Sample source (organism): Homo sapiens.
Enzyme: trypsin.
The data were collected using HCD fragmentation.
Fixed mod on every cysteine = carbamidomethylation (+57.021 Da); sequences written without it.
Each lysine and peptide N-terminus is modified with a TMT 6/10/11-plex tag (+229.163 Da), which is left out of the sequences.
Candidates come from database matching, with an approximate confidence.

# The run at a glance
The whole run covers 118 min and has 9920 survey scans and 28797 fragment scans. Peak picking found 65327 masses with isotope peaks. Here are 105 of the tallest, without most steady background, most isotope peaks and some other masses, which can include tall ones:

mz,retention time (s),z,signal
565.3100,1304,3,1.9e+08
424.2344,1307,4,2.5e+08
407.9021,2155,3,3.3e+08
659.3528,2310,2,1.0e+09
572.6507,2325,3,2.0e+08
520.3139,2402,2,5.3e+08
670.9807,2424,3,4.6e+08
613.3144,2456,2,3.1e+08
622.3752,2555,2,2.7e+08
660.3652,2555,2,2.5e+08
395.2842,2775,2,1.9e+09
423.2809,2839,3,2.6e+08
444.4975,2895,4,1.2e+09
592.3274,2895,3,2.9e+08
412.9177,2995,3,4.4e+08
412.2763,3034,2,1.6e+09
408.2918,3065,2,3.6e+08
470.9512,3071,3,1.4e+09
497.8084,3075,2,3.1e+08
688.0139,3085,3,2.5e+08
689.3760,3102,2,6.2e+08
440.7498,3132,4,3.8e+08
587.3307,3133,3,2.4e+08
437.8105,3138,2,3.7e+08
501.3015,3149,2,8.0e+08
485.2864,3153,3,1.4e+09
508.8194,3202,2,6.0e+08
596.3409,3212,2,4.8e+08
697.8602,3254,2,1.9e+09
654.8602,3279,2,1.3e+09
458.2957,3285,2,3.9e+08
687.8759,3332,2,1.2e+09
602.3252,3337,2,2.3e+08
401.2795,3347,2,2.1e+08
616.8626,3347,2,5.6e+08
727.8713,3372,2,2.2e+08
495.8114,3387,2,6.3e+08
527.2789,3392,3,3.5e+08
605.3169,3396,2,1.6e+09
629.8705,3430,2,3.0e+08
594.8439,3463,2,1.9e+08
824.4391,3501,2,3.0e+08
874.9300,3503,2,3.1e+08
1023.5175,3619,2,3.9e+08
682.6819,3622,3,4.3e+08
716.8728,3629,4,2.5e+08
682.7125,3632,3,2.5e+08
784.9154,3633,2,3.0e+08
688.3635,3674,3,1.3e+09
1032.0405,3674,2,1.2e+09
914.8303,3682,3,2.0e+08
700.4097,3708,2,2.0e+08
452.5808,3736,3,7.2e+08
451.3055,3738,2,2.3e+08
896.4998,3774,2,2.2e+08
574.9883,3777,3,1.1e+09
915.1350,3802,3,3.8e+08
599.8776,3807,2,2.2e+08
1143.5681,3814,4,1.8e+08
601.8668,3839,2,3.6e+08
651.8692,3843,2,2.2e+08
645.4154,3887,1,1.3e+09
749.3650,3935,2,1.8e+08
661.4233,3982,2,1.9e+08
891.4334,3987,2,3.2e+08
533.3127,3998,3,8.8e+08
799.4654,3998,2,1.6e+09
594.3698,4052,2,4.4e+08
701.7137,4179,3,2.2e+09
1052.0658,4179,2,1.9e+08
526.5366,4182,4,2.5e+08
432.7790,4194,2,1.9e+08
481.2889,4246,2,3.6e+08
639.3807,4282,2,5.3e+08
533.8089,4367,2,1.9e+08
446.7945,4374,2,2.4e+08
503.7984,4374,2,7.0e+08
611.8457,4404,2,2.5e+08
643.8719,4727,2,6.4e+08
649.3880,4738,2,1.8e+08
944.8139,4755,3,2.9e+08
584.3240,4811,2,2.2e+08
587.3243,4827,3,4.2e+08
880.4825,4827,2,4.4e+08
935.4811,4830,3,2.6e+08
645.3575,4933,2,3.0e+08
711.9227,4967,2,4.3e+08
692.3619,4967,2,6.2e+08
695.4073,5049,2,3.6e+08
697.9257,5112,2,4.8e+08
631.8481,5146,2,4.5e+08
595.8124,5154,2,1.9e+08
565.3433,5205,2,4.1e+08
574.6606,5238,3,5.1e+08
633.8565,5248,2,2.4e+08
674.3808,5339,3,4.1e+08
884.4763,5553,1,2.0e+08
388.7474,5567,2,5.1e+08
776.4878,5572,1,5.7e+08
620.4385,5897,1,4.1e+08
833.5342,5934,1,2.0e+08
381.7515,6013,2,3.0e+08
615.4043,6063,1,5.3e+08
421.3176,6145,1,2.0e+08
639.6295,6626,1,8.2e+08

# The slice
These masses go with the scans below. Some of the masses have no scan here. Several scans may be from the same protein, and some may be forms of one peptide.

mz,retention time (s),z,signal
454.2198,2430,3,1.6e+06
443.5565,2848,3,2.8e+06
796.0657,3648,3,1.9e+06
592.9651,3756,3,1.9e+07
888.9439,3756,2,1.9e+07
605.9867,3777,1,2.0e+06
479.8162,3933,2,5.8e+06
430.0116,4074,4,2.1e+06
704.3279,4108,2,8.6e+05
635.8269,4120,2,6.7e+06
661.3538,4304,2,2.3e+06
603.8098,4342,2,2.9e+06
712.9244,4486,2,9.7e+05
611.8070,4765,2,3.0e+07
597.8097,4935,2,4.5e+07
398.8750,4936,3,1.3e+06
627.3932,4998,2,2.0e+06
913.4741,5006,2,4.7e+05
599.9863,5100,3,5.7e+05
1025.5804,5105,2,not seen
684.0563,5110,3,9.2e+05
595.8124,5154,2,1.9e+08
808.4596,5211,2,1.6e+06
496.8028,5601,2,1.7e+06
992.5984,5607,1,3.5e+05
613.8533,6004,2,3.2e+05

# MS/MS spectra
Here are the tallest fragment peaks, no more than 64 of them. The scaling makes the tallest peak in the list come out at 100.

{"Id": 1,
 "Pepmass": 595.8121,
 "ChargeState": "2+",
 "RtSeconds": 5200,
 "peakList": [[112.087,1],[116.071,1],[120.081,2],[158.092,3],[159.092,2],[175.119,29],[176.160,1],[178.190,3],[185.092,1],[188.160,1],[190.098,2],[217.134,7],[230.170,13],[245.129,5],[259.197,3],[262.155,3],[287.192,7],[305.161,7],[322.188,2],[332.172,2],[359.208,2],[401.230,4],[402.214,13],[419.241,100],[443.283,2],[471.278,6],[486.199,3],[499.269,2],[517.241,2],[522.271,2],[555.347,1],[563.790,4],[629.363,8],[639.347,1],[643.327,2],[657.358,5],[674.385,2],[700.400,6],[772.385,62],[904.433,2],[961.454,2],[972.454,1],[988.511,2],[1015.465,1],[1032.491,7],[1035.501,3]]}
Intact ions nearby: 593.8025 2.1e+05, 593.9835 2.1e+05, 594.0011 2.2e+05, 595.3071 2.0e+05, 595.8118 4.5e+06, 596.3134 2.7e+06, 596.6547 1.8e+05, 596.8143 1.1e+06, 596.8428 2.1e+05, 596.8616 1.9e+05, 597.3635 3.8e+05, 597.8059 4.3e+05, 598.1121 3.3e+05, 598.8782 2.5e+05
Peak annotations:
imm. R-NH3 112.087
imm. F 120.081
y1-NH3 158.092
imm. W 159.092
y1 175.119
PS internal 185.092
PF-CO internal 217.134
intact tag 230.170
PF internal 245.129
a1 259.197
b1 287.192
y2-NH3 305.161
y2 322.188
y3-H2O 401.230
y3-NH3 402.214
y3 419.241
a3 443.283
b3 471.278
PSWD internal 486.199
y4-NH3 517.241
a4 629.363
b4-H2O 639.347
b4 657.358
b5 772.385
y7 904.433
Candidate sequences: {"GPSWDPFR": "99%"}
Protein: Heat shock protein beta-1 (HSPB1, P04792)

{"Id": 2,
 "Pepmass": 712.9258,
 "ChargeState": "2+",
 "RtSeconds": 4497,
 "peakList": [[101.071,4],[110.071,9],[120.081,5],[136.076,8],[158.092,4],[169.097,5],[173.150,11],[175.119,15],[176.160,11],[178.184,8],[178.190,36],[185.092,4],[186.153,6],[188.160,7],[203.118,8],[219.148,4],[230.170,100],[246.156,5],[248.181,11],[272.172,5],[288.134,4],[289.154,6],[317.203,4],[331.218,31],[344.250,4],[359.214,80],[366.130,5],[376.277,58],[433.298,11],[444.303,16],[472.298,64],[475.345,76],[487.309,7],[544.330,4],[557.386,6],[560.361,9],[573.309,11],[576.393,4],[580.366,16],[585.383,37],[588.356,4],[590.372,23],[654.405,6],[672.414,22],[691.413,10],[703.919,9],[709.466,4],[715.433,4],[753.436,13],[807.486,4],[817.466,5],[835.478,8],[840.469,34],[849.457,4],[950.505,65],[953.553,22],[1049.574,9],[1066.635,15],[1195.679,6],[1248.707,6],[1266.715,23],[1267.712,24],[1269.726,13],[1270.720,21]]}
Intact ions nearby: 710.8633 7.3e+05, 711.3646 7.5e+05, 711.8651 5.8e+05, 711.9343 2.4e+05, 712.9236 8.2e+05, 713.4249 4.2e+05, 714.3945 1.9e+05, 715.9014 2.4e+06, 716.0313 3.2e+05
Peak annotations:
imm. Y 136.076
intact tag 230.170
a1 331.218
b1 359.214
SYD internal 366.130
y1 376.277
a2 444.303
b2 472.298
y2 475.345
a3 557.386
b3 585.383
y3 590.372
b4-H2O 654.405
b4 672.414
p-H2O^2 703.919
y4 753.436
a5 807.486
b5-H2O 817.466
b5 835.478
y5 840.469
b6 950.505
y6 953.553
b7 1049.574
y7 1066.635
Candidate sequences: {"EIISYDVK": "99%"}
Protein: N-acylneuraminate cytidylyltransferase (CMAS, Q8NFW8)

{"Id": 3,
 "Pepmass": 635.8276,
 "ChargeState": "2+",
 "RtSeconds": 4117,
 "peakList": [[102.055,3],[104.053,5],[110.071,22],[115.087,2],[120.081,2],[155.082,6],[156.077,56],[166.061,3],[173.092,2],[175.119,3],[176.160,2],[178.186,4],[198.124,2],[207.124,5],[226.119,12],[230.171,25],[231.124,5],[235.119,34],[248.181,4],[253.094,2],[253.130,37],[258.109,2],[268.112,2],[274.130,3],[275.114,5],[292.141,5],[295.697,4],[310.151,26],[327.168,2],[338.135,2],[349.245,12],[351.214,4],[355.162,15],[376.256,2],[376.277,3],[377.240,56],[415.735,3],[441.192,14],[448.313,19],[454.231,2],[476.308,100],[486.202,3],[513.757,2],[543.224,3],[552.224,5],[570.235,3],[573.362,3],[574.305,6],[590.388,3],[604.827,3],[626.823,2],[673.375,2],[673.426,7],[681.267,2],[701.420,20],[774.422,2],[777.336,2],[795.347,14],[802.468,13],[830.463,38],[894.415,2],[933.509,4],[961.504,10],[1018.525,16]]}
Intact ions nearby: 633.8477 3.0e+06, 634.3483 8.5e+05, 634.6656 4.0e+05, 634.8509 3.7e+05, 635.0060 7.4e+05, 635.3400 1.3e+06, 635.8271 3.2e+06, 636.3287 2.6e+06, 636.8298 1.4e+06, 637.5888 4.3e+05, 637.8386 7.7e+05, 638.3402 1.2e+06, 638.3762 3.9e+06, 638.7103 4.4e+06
Peak annotations:
imm. E 102.055
imm. M 104.053
imm. H 110.071
imm. F 120.081
GP internal 155.082
y1 156.077
PQ-CO internal 198.124
PQ internal 226.119
intact tag 230.171
y2-H2O 235.119
y2 253.130
QE internal 258.109
y3-H2O 292.141
y3 310.151
a1 349.245
PQE internal 355.162
b1 377.240
y4 441.192
a2 448.313
VPQE internal 454.231
b2 476.308
PQEM internal 486.202
PQEMG internal 543.224
y5-H2O 552.224
y5 570.235
b3 573.362
p-H2O^2 626.823
a4 673.426
y6-NH3 681.267
b4 701.420
y7-H2O 777.336
y7 795.347
a5 802.468
b5 830.463
y8 894.415
a6 933.509
b6 961.504
b7 1018.525
Candidate sequences: {"FVPQEMGPH": "99%"}
Protein: Filamin-C (FLNC, Q14315)

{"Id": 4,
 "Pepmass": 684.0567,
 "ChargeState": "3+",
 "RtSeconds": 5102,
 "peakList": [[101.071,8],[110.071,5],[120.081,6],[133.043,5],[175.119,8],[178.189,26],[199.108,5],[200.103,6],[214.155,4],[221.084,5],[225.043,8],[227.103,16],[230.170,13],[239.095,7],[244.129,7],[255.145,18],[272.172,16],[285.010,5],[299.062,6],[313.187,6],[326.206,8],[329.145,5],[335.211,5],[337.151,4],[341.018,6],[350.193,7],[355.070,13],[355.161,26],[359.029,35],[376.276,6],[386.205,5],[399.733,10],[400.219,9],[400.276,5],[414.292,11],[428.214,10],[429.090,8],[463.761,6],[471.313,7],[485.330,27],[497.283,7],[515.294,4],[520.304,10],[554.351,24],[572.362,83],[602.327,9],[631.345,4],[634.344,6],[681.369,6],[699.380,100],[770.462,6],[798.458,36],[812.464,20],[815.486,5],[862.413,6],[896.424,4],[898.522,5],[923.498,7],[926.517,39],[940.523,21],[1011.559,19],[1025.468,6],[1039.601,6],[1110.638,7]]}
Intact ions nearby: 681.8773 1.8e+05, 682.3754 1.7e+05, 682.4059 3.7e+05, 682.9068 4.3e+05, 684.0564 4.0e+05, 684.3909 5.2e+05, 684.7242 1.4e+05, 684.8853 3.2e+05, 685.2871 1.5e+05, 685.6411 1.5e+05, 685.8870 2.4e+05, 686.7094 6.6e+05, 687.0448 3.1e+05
Peak annotations:
imm. Q 101.071
y1 175.119
PE-CO internal 199.108
AQ internal 200.103
PE internal 227.103
intact tag 230.170
SGV internal 244.129
y2-NH3 255.145
y2 272.172
QLA internal 313.187
PSSG internal 329.145
PEQ-H2O internal 337.151
y7^2 350.193
PEQ internal 355.161
b2 414.292
PSSGV internal 428.214
b3 485.330
y5-H2O 497.283
y5 515.294
b4-H2O 554.351
b4 572.362
y6 602.327
y7-H2O 681.369
y7 699.380
a6 770.462
b6 798.458
y8 812.464
a7 898.522
y9-NH3 923.498
b7 926.517
y9 940.523
y10 1011.559
b8 1039.601
b9 1110.638
Candidate sequences: {"ALASPEQLAQLPSSGVPR": "99%"}
Protein: TSC22 domain family protein 4 (TSC22D4, Q9Y3Q8)

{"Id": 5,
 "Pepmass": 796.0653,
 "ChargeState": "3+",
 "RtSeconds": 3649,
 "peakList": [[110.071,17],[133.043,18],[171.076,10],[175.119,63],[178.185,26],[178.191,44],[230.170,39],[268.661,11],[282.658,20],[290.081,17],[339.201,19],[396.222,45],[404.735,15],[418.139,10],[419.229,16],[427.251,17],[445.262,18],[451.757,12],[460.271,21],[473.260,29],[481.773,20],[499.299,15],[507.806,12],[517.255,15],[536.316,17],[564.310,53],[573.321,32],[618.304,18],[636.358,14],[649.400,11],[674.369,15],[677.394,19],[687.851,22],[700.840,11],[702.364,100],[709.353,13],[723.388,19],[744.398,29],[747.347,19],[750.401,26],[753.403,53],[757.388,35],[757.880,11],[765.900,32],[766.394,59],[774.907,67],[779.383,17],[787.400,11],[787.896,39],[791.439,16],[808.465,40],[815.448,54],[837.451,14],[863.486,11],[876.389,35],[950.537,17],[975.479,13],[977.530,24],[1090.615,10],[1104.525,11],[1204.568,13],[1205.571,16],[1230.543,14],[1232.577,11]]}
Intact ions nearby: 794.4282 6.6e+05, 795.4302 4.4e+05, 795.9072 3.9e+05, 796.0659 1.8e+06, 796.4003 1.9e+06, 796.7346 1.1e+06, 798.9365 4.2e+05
Peak annotations:
imm. H 110.071
imm. C(cam) 133.043
y1 175.119
intact tag 230.170
CEQ internal 418.139
b2-H2O 427.251
b2 445.262
y4-CH4SO 499.299
b3 573.321
y5-CH4SO 636.358
a4 674.369
b4 702.364
y6-CH4SO 750.401
b5 815.448
y7-CH4SO 863.486
b6 975.479
y8-CH4SO 977.530
y9-CH4SO 1090.615
b7 1104.525
b8 1232.577
Candidate sequences: {"SQQEICEQLNINHM[Oxidation]IQR": "99%"}
Protein: Ubiquitin conjugation factor E4 A (UBE4A, Q14139)

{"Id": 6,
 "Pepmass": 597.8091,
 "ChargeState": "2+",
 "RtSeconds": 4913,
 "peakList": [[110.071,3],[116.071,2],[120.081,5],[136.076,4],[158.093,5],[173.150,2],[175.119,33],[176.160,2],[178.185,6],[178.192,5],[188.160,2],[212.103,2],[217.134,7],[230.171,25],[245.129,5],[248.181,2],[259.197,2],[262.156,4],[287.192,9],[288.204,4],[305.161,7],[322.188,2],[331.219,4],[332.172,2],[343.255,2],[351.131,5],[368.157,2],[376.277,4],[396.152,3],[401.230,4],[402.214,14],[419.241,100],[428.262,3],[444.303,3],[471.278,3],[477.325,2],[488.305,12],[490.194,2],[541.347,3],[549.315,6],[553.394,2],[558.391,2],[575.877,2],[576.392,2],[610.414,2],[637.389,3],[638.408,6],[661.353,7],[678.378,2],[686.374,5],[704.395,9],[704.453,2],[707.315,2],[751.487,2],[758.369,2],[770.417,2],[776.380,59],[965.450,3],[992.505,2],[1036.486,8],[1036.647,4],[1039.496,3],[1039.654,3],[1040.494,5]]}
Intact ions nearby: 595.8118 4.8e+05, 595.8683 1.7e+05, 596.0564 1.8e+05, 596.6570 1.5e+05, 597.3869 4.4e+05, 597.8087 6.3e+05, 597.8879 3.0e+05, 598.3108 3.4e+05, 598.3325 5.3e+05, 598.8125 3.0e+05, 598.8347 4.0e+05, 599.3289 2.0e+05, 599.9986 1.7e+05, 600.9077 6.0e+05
Compared with scan 1, this peptide measures about 3.99 Da heavier. The peaks in common include scan 1's b1, b3, y1, y2 and y3. Moved by the same mass: scan 1's b4 to 661.353, b5 to 776.380.
Peak annotations:
imm. F 120.081
y1-NH3 158.093
y1 175.119
PF-CO internal 217.134
intact tag 230.171
PF internal 245.129
a1 259.197
b1 287.192
y2-NH3 305.161
y2 322.188
y3-H2O 401.230
y3-NH3 402.214
y3 419.241
b3 471.278
PSW[Trp->Kynurenin]D internal 490.194
b4 661.353
y5-NH3 707.315
b5-H2O 758.369
b5 776.380
Candidate sequences: {"GPSW[Trp->Kynurenin]DPFR": "90%"}
Protein: Heat shock protein beta-1 (HSPB1, P04792)

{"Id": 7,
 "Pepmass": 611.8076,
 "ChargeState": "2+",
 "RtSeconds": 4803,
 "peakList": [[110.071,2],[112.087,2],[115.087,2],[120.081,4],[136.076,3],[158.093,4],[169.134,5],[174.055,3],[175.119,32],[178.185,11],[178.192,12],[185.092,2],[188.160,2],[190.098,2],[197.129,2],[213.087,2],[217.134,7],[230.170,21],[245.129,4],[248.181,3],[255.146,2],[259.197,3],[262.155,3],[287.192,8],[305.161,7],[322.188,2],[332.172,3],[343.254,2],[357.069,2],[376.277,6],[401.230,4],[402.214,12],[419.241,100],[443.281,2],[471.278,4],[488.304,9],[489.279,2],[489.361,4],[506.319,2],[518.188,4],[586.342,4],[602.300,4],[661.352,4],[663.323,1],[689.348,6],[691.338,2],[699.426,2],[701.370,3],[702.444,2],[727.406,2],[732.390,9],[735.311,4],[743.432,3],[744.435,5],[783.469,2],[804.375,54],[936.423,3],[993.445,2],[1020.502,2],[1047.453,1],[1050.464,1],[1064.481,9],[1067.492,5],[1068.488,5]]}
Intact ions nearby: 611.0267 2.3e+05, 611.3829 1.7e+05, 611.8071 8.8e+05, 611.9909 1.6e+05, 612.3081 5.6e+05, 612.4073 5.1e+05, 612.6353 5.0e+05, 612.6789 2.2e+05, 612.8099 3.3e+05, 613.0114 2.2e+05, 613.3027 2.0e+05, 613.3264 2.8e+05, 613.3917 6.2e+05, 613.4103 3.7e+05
Compared with scan 1, this peptide measures about 31.99 Da heavier. Recurring here: scan 1's b1, b3, y1, y2 and y3. Moved by the same mass: scan 1's b4 to 689.348, b5 to 804.375, y7 to 936.423.
Peak annotations:
imm. R-NH3 112.087
imm. F 120.081
y1-NH3 158.093
y1 175.119
PS internal 185.092
DP internal 213.087
PF-CO internal 217.134
intact tag 230.170
PF internal 245.129
a1 259.197
b1 287.192
y2-NH3 305.161
y2 322.188
y3-H2O 401.230
y3-NH3 402.214
y3 419.241
a3 443.281
b3 471.278
PSW[Dioxidation]D internal 518.188
a4 661.352
b4 689.348
y5-NH3 735.311
b5 804.375
y7 936.423
Candidate sequences: {"GPSW[Dioxidation]DPFR": "90%"}
Protein: Heat shock protein beta-1 (HSPB1, P04792)

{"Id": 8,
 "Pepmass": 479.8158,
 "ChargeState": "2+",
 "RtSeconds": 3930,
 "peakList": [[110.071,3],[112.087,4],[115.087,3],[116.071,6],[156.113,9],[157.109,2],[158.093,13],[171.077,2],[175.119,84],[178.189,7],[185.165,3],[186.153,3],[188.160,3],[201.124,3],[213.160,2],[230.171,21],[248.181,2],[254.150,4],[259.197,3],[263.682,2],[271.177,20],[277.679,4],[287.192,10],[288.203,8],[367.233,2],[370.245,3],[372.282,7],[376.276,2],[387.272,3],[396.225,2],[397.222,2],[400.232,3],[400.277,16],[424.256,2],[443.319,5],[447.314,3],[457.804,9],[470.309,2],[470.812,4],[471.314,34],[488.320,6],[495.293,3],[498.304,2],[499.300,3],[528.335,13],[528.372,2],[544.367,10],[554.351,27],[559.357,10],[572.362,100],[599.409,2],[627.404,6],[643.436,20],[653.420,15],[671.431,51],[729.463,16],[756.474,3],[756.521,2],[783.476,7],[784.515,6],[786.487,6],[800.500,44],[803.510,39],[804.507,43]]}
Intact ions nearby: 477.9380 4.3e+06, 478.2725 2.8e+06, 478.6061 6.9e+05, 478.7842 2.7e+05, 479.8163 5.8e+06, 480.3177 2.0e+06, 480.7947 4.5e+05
Peak annotations:
imm. R-NH3 112.087
y1-H2O 157.109
y1-NH3 158.093
y1 175.119
VI-CO internal 185.165
TV internal 201.124
VI internal 213.160
intact tag 230.171
a1 259.197
y2-NH3 271.177
b1 287.192
y2 288.203
y3-NH3 370.245
a2 372.282
y3 387.272
b2 400.277
a3 443.319
y4-H2O 470.309
p-H2O^2 470.812
b3 471.314
y4 488.320
a4 544.367
b4-H2O 554.351
y5 559.357
b4 572.362
a5 643.436
b5-H2O 653.420
b5 671.431
a6 756.521
b6 784.515
Candidate sequences: {"GLATVIR": "99%"}
Protein: Staphylococcal nuclease domain-containing protein 1 (SND1, Q7KZF4)

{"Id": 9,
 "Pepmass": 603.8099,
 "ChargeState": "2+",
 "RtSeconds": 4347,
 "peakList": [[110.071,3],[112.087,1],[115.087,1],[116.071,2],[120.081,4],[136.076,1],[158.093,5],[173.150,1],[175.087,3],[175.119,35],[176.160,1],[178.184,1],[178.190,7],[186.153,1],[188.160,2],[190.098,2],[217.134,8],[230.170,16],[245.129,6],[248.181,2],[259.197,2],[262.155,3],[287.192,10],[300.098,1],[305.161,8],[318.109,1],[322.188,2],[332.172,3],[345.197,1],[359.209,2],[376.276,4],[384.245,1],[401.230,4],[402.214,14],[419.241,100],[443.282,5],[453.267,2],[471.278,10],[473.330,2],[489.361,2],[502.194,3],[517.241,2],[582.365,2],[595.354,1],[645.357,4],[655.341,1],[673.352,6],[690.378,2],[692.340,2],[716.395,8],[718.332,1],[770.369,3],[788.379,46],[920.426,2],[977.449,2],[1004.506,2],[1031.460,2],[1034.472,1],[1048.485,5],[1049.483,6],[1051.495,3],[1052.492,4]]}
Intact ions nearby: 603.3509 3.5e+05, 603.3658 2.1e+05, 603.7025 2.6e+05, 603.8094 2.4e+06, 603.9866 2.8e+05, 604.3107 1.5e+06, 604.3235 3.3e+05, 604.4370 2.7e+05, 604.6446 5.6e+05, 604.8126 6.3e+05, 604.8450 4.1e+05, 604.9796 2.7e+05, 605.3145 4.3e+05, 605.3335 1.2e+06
Relative to scan 1, the neutral mass is about 16.00 Da heavier. Shared peaks include that scan's b1, b3, y1, y2 and y3. Moved by the same mass: that scan's b4 to 673.352, b5 to 788.379, y7 to 920.426.
Peak annotations:
imm. R-NH3 112.087
imm. F 120.081
y1-NH3 158.093
y1 175.119
PF-CO internal 217.134
intact tag 230.170
PF internal 245.129
a1 259.197
b1 287.192
y2-NH3 305.161
W[Oxidation]D internal 318.109
y2 322.188
b2 384.245
y3-H2O 401.230
y3-NH3 402.214
y3 419.241
a3 443.282
b3-H2O 453.267
b3 471.278
PSW[Oxidation]D internal 502.194
y4-NH3 517.241
a4 645.357
b4-H2O 655.341
b4 673.352
y5-H2O 718.332
b5-H2O 770.369
b5 788.379
y7 920.426
Candidate sequences: {"GPSW[Oxidation]DPFR": "90%"}
Protein: Heat shock protein beta-1 (HSPB1, P04792)

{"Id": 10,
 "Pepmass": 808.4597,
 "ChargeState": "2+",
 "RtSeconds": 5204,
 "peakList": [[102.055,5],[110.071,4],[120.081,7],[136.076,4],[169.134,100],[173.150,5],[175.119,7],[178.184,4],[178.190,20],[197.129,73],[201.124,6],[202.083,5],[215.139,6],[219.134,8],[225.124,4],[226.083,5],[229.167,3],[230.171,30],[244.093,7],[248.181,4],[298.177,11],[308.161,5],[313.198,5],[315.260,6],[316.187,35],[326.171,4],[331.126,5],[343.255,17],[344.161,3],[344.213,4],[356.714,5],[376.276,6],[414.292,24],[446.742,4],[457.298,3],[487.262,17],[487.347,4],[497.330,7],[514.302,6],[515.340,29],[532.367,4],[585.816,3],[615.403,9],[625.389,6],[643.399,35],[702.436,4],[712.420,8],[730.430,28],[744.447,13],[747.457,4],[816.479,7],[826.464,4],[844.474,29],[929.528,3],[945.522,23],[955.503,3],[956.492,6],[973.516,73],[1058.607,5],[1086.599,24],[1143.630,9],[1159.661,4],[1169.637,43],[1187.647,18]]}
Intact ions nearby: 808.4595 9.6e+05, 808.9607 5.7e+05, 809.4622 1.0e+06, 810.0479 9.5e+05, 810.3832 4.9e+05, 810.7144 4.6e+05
Peak annotations:
y1-H2O 102.055
PV-CO internal 169.134
PV internal 197.129
y2-H2O 201.124
SN internal 202.083
IT internal 215.139
y2 219.134
NE-H2O internal 226.083
intact tag 230.171
NE internal 244.093
y3-H2O 298.177
a1 315.260
y3 316.187
SNE internal 331.126
b1 343.255
b2 414.292
a3 487.347
b3-H2O 497.330
b3 515.340
a4 615.403
b4-H2O 625.389
b4 643.399
a5 702.436
b5-H2O 712.420
b5 730.430
a6 816.479
b6-H2O 826.464
b6 844.474
a7 945.522
b7-H2O 955.503
b7-NH3 956.492
b7 973.516
a8 1058.607
b8 1086.599
a9 1159.661
b9-H2O 1169.637
b9 1187.647
Candidate sequences: {"LATQSNEITIPVT": "99%"}
Protein: Heat shock protein beta-1 (HSPB1, P04792)

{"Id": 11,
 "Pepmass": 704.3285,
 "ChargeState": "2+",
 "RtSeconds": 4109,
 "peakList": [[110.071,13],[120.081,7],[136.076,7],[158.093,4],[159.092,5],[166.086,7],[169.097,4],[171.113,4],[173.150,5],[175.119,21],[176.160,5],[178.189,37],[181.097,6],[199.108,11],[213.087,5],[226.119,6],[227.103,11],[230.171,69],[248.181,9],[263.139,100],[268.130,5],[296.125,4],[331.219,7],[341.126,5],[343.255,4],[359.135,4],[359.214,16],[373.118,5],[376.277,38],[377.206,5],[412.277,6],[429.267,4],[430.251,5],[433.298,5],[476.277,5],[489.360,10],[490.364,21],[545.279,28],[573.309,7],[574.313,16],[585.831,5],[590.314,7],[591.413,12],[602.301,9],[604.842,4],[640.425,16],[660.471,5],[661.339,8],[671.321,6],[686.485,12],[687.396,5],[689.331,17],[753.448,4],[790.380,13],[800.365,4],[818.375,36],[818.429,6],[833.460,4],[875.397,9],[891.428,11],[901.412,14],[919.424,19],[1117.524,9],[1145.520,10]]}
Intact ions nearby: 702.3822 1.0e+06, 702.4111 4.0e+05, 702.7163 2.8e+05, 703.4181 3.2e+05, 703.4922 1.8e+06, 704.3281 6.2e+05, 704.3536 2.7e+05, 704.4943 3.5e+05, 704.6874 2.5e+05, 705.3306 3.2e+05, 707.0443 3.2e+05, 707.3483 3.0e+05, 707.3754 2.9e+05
Peak annotations:
imm. F 120.081
y1 166.086
intact tag 230.171
y2 263.139
a1 331.219
b1 359.214
b2 430.251
b3 545.279
b4 602.301
a5 661.339
b5-H2O 671.321
b5 689.331
a6 790.380
b6-H2O 800.365
b6 818.375
a7 891.428
b7-H2O 901.412
b7 919.424
a9 1117.524
b9 1145.520
Candidate sequences: {"EADGSETPEPF": "99%"}
Protein: Staphylococcal nuclease domain-containing protein 1 (SND1, Q7KZF4)

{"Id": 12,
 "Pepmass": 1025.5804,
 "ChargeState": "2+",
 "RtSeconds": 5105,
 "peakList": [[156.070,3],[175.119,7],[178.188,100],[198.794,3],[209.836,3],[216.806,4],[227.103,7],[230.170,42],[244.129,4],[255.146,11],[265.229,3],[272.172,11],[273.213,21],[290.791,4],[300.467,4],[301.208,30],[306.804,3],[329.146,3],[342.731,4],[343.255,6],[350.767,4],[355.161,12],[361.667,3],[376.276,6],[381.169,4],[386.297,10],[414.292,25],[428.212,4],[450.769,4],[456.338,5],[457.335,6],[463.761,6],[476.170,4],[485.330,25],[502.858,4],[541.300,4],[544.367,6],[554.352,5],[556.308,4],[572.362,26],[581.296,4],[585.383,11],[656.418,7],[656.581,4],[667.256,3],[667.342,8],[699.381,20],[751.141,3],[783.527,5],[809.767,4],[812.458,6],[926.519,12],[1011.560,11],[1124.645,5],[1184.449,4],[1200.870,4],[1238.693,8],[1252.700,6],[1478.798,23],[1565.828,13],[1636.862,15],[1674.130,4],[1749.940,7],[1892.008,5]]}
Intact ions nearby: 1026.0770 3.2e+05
Same neutral mass as scan 4, at another charge and at about the same time. The peaks in common include scan 4's b3, b4, b7, y1, y2, y7, y8 and y10.
Peak annotations:
y1 175.119
PE internal 227.103
intact tag 230.170
SGV internal 244.129
y2-NH3 255.146
y2 272.172
a1 273.213
b1 301.208
PSSG internal 329.146
PEQ internal 355.161
a2 386.297
b2 414.292
PSSGV internal 428.212
a3 457.335
b3 485.330
a4 544.367
b4-H2O 554.352
b4 572.362
PEQLAQ internal 667.342
y7 699.381
y8 812.458
b7 926.519
y10 1011.560
y11 1124.645
b10 1238.693
y12 1252.700
y14 1478.798
y15 1565.828
y16 1636.862
y17 1749.940
Candidate sequences: {"ALASPEQLAQLPSSGVPR": "99%"}
Protein: TSC22 domain family protein 4 (TSC22D4, Q9Y3Q8)

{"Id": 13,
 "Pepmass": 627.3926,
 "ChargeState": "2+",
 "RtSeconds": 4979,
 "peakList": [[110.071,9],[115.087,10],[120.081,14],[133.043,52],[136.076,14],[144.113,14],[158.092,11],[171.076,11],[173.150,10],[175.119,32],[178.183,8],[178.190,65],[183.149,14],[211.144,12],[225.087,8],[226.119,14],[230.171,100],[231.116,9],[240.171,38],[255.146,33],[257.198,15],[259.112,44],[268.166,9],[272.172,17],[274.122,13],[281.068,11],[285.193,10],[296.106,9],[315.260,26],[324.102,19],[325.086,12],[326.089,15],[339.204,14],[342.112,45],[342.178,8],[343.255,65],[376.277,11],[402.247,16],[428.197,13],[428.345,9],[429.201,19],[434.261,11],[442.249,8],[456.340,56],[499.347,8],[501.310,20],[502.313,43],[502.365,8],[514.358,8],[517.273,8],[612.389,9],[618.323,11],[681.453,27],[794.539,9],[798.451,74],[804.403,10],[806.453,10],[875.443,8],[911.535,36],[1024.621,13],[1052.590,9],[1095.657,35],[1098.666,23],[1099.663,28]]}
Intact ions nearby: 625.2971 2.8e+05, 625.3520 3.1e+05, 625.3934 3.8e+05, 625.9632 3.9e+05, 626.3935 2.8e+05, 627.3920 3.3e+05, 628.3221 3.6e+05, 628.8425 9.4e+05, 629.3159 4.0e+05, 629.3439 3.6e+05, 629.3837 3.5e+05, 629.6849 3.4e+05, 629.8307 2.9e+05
Peak annotations:
y1-NH3 158.092
y1 175.119
intact tag 230.171
y2-NH3 255.146
y2 272.172
a1 315.260
LPQ internal 339.204
y3-NH3 342.178
b1 343.255
a2 428.345
b2 456.340
b4 681.453
b5 794.539
y7 798.451
y8 911.535
Candidate sequences: {"LLPQLTSPR": "99%"}
Protein: Cullin-associated NEDD8-dissociated protein 1 (CAND1, Q86VP6)

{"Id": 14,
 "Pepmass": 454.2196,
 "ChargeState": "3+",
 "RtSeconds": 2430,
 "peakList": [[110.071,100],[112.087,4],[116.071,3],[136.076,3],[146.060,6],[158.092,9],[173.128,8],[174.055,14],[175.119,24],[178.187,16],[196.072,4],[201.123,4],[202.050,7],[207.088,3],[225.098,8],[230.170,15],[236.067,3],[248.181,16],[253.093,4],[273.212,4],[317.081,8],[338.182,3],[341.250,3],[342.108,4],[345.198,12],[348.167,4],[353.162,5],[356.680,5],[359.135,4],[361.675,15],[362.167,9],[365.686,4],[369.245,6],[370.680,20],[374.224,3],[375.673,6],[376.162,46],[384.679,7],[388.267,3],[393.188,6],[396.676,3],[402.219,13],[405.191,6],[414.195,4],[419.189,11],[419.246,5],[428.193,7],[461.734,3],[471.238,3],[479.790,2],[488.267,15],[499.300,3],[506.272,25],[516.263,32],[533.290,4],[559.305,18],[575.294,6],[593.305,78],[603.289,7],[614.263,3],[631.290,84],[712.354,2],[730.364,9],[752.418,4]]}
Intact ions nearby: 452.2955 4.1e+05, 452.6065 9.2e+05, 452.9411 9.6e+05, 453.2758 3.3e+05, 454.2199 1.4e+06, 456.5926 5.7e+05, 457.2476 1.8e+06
Peak annotations:
imm. H 110.071
imm. R-NH3 112.087
y1-NH3 158.092
SL-CO internal 173.128
y1 175.119
SL internal 201.123
HS-H2O internal 207.088
HS internal 225.098
intact tag 230.170
DH internal 253.093
HSL internal 338.182
b1 345.198
y5-H2O^2 356.680
y5^2 365.686
a2 374.224
b5-H2O^2 375.673
y2-NH3 376.162
b5^2 384.679
y2 393.188
b2 402.219
y6-H2O^2 414.195
b6-H2O^2 419.189
b6^2 428.193
a3 488.267
y3 506.272
b3 516.263
y4-H2O 575.294
y4 593.305
b4-NH3 614.263
b4 631.290
y5-H2O 712.354
y5 730.364
Candidate sequences: {"DGNDHSLW[Dioxidation]R": "90%"}
Protein: Complement C2 (C2, P06681)

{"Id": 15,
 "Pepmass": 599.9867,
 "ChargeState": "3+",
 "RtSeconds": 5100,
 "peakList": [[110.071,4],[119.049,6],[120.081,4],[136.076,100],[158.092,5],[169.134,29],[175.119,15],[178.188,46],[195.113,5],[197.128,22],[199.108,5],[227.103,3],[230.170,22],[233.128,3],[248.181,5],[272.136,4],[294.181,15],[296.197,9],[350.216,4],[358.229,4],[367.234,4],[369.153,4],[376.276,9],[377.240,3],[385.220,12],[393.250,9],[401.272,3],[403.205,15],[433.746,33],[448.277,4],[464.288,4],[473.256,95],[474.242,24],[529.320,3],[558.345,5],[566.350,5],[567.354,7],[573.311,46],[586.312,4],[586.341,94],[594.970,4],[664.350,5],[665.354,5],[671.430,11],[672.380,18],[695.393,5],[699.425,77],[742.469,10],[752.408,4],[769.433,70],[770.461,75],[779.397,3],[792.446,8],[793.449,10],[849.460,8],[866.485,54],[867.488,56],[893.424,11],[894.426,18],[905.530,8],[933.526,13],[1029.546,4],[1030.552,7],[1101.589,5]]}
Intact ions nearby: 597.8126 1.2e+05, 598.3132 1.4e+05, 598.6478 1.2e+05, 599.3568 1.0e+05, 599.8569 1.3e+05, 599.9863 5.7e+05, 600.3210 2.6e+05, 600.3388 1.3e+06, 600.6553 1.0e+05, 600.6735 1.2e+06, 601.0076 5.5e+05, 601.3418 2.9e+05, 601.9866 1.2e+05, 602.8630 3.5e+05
Peak annotations:
imm. F 120.081
intact tag 230.170
y1 376.276
b1 377.240
b2 448.277
y2 566.350
b4 664.350
y3 695.393
y4 792.446
b6 893.424
y5 905.530
Candidate sequences: {"FASENDLPEW[Trp->Kynurenin]K": "40%"}
Protein: Ran-specific GTPase-activating protein (RANBP1, P43487), if the peptide is right

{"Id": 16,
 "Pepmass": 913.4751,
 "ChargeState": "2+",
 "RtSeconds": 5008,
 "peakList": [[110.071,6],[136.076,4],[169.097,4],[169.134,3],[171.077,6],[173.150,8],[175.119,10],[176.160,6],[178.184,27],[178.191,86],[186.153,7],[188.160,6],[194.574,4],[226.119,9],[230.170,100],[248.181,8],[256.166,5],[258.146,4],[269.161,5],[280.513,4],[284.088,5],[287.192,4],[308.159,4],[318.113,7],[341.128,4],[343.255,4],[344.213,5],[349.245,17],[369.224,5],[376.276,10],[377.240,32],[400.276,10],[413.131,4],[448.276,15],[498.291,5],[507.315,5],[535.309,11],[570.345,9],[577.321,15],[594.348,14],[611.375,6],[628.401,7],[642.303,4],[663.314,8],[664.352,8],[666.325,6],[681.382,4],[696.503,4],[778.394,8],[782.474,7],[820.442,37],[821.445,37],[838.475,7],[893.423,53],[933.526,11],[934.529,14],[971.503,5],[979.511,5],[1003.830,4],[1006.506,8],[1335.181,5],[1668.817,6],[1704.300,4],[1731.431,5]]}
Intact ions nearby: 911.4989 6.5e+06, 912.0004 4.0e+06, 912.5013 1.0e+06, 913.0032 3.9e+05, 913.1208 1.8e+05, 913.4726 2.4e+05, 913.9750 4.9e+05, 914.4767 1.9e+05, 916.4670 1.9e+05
Peak annotations:
intact tag 230.170
a1 349.245
y1 376.276
b1 377.240
b2 448.276
a3 507.315
b3 535.309
y2-NH3 577.321
y2 594.348
b4 664.352
b5 778.394
y4 820.442
y4 M+1 821.445
b6 893.423
y5 933.526
b7 1006.506
Candidate sequences: {"FASENDLPEW[Dioxidation]K": "90%"}
Protein: Ran-specific GTPase-activating protein (RANBP1, P43487)

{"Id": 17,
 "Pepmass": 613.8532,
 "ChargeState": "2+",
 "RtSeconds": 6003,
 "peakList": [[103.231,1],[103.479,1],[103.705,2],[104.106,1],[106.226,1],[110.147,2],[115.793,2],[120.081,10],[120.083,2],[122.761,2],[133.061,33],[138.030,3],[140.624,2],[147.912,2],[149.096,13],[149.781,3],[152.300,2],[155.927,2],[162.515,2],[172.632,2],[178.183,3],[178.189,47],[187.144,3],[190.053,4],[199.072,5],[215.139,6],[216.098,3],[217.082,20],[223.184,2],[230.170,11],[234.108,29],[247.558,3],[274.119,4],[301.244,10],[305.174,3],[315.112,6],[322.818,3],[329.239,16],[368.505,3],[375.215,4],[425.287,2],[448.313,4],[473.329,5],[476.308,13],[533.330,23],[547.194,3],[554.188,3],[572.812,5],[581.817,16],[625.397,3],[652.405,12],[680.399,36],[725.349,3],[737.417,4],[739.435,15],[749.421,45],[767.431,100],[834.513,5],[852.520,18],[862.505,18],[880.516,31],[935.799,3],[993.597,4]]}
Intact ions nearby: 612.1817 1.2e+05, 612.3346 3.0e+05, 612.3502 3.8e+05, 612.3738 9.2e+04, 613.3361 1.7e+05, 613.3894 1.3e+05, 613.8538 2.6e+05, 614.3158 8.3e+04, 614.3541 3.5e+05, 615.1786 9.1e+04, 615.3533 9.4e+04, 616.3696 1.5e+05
Peak annotations:
imm. F 120.081
y1 133.061
IT-CO internal 187.144
IT internal 215.139
y2-H2O 216.098
y2-NH3 217.082
intact tag 230.170
y2 234.108
a1 301.244
b1 329.239
a2 448.313
b2 476.308
b3 533.330
a4 652.405
b4 680.399
a5 739.435
b5-H2O 749.421
b5 767.431
a6 852.520
b6-H2O 862.505
b6 880.516
b7 993.597
Candidate sequences: {"VFGFSLITN": "99%"}
Protein: Purine nucleoside phosphorylase (PNP, P00491)

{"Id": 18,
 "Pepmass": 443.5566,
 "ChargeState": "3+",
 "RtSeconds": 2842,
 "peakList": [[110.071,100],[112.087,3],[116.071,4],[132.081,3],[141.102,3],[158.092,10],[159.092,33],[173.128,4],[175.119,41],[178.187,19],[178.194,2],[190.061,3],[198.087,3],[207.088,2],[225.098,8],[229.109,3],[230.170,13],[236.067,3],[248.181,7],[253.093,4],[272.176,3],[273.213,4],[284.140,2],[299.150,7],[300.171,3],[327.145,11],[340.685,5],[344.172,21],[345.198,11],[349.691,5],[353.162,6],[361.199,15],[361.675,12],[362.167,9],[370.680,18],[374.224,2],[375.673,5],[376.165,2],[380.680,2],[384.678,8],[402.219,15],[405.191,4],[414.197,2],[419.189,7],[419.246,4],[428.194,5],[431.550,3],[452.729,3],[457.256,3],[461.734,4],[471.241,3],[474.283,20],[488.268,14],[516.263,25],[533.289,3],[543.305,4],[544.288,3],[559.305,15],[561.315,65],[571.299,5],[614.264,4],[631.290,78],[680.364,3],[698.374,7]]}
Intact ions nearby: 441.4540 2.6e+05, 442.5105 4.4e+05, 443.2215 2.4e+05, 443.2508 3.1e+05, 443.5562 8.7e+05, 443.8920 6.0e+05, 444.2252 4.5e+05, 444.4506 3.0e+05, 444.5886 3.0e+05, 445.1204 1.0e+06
Against scan 14, this peptide measures about 31.99 Da lighter. Recurring here: scan 14's b1, b2, b3, b4, b5^2, b6^2 and y1. Moved by the same mass, divided by the ion's charge: that scan's y2 to 361.199, y3 to 474.283, y4 to 561.315, y5 to 698.374, y5^2 to 349.691.
Peak annotations:
imm. H 110.071
imm. R-NH3 112.087
y1-NH3 158.092
imm. W 159.092
y1 175.119
HS-H2O internal 207.088
HS internal 225.098
intact tag 230.170
DH internal 253.093
LW-CO internal 272.176
LW internal 300.171
y5-H2O^2 340.685
y2-NH3 344.172
b1 345.198
y5^2 349.691
y2 361.199
a2 374.224
b5-H2O^2 375.673
b5-NH3^2 376.165
b5^2 384.678
b2 402.219
b6-H2O^2 419.189
b6^2 428.194
y3-NH3 457.256
y3 474.283
a3 488.268
b3 516.263
y4-H2O 543.305
y4-NH3 544.288
y4 561.315
b4-NH3 614.264
b4 631.290
y5-H2O 680.364
y5 698.374
Candidate sequences: {"DGNDHSLWR": "99%"}
Protein: Complement C2 (C2, P06681)

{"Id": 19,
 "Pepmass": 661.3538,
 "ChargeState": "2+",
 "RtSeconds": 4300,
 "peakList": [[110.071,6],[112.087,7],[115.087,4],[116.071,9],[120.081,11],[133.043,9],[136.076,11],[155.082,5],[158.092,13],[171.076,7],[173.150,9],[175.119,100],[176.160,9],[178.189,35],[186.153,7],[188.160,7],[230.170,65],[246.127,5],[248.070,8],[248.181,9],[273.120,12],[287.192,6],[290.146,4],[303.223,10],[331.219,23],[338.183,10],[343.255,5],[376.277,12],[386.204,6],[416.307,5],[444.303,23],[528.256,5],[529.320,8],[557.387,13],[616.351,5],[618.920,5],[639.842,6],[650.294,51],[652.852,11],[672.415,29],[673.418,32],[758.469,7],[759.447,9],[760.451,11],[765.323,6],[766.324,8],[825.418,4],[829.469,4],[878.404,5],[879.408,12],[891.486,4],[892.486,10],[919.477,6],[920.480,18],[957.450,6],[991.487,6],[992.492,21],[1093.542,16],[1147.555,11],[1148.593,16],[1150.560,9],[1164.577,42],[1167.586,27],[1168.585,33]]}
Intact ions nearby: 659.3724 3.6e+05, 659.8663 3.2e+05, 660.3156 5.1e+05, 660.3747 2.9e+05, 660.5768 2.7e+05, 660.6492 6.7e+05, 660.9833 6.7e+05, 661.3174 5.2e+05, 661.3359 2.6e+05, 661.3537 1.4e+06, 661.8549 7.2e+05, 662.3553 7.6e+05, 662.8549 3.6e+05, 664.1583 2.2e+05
Peak annotations:
imm. R-NH3 112.087
imm. C(cam) 133.043
y1-NH3 158.092
y1 175.119
intact tag 230.170
y2-NH3 273.120
y2 290.146
a1 303.223
b1 331.219
y3-NH3 386.204
a2 416.307
b2 444.303
b3 557.387
y5 650.294
b4 672.415
b5 759.447
y6 765.323
y7 878.404
a6 891.486
b6 919.477
y8 991.487
Candidate sequences: {"TLLDSCLDR": "99%"}
Protein: Cullin-associated NEDD8-dissociated protein 1 (CAND1, Q86VP6)

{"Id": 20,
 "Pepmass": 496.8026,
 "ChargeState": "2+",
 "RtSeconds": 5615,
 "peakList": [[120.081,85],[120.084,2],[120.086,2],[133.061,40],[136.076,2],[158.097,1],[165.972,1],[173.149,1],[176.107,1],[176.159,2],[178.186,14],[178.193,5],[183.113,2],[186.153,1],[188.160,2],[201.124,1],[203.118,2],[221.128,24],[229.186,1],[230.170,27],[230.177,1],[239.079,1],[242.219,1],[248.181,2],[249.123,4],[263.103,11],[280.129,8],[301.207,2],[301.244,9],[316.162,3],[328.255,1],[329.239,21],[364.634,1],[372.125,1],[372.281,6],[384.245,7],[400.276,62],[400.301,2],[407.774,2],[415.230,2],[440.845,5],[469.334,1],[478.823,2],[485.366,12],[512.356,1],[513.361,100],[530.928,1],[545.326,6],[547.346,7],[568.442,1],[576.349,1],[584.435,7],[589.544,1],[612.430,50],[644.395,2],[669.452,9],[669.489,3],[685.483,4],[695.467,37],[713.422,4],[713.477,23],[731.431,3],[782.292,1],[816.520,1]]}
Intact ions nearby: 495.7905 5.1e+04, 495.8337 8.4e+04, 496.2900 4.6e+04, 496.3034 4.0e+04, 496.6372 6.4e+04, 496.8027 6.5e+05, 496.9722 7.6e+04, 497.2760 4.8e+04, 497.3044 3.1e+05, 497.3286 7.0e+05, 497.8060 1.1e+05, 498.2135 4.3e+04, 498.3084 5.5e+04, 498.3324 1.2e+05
Peak annotations:
imm. F 120.081
y1 133.061
VT-H2O internal 183.113
VT internal 201.124
TF-CO internal 221.128
intact tag 230.170
TF internal 249.123
y2-NH3 263.103
y2 280.129
a1 301.244
b1 329.239
a2 372.281
b2 400.276
a3 485.366
b3 513.361
a4 584.435
b4 612.430
a5 685.483
b5-H2O 695.467
b5 713.477
Candidate sequences: {"VALVTFN": "98%"}
Protein: Cullin-associated NEDD8-dissociated protein 1 (CAND1, Q86VP6)

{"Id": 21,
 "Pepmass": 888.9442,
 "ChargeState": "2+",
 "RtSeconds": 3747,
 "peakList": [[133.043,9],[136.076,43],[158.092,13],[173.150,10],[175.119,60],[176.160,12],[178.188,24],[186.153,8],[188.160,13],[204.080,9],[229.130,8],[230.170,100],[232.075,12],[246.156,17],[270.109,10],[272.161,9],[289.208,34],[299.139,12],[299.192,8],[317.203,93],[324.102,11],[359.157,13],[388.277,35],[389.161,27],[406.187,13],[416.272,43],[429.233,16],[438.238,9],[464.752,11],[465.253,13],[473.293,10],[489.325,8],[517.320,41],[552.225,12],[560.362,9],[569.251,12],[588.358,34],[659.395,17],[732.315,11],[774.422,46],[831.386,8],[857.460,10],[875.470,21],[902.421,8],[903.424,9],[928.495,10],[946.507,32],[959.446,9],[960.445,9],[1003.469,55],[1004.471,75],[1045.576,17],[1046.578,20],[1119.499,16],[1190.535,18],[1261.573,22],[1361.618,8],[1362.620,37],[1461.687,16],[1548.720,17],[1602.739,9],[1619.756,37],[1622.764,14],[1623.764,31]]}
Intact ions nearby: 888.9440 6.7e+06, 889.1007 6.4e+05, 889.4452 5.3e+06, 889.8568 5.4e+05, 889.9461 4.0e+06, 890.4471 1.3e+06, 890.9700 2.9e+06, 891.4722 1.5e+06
Peak annotations:
imm. C(cam) 133.043
imm. Y 136.076
y1-NH3 158.092
y1 175.119
CA-CO internal 204.080
y2-NH3 229.130
intact tag 230.170
CA internal 232.075
y2 246.156
VTA internal 272.161
a1 289.208
b1 317.203
YC internal 324.102
TAAD internal 359.157
a2 388.277
y3-NH3 389.161
y3 406.187
b2 416.272
a3 489.325
b3 517.320
y4-NH3 552.225
a4 560.362
y4 569.251
b4 588.358
b5 659.395
y5 732.315
b6 774.422
y6 831.386
b7-H2O 857.460
b7 875.470
y7 902.421
b8-H2O 928.495
b8 946.507
y8 1003.469
b9 1045.576
b9 M+1 1046.578
y12 1361.618
Candidate sequences: {"SVTAADTAVYYCAR": "99%"}
Protein: Immunoglobulin heavy variable 4-4 (IGHV4-4, A0A075B6R2) (or a close relative)

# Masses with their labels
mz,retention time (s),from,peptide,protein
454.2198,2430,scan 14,DGNDHSLW[Dioxidation]R,C2
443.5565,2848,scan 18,DGNDHSLWR,C2
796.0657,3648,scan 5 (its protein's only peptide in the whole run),SQQEICEQLNINHM[Oxidation]IQR,UBE4A (rests on one peptide)
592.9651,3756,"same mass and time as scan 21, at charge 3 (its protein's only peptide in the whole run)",SVTAADTAVYYCAR,IGHV4-4 (or a close relative) (rests on one peptide)
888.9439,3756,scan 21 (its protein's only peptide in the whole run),SVTAADTAVYYCAR,IGHV4-4 (or a close relative) (rests on one peptide)
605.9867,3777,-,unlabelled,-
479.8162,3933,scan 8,GLATVIR,SND1
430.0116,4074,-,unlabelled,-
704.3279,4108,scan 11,EADGSETPEPF,SND1
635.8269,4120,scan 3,FVPQEMGPH,FLNC
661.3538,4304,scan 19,TLLDSCLDR,CAND1
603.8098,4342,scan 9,GPSW[Oxidation]DPFR,HSPB1
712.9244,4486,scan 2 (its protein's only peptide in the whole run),EIISYDVK,CMAS (rests on one peptide)
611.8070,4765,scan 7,GPSW[Dioxidation]DPFR,HSPB1
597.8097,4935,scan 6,GPSW[Trp->Kynurenin]DPFR,HSPB1
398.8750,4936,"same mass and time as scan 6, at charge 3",GPSW[Trp->Kynurenin]DPFR,HSPB1
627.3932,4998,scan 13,LLPQLTSPR,CAND1
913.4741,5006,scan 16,FASENDLPEW[Dioxidation]K,RANBP1
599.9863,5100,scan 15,FASENDLPEW[Trp->Kynurenin]K (only a guess),"RANBP1, if the peptide is right"
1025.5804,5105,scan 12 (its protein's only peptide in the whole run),ALASPEQLAQLPSSGVPR,TSC22D4 (rests on one peptide)
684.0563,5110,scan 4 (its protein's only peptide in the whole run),ALASPEQLAQLPSSGVPR,TSC22D4 (rests on one peptide)
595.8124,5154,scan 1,GPSWDPFR,HSPB1
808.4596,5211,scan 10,LATQSNEITIPVT,HSPB1
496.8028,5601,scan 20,VALVTFN,CAND1
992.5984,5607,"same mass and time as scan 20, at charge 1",VALVTFN,CAND1
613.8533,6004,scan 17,VFGFSLITN,PNP

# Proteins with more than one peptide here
- Scans 1, 6, 7, 9 and 10: 2 peptides of Heat shock protein beta-1 (HSPB1, P04792). These scans cover residues 13-20 and 172-184 of its 205 residues.
- Scans 8 and 11: 2 peptides of Staphylococcal nuclease domain-containing protein 1 (SND1, Q7KZF4). These scans cover residues 234-244 and 458-464 of its 910 residues.
- Scans 13, 19 and 20: 3 peptides of Cullin-associated NEDD8-dissociated protein 1 (CAND1, Q86VP6). These scans cover residues 180-188, 1025-1031 and 1091-1099 of its 1230 residues.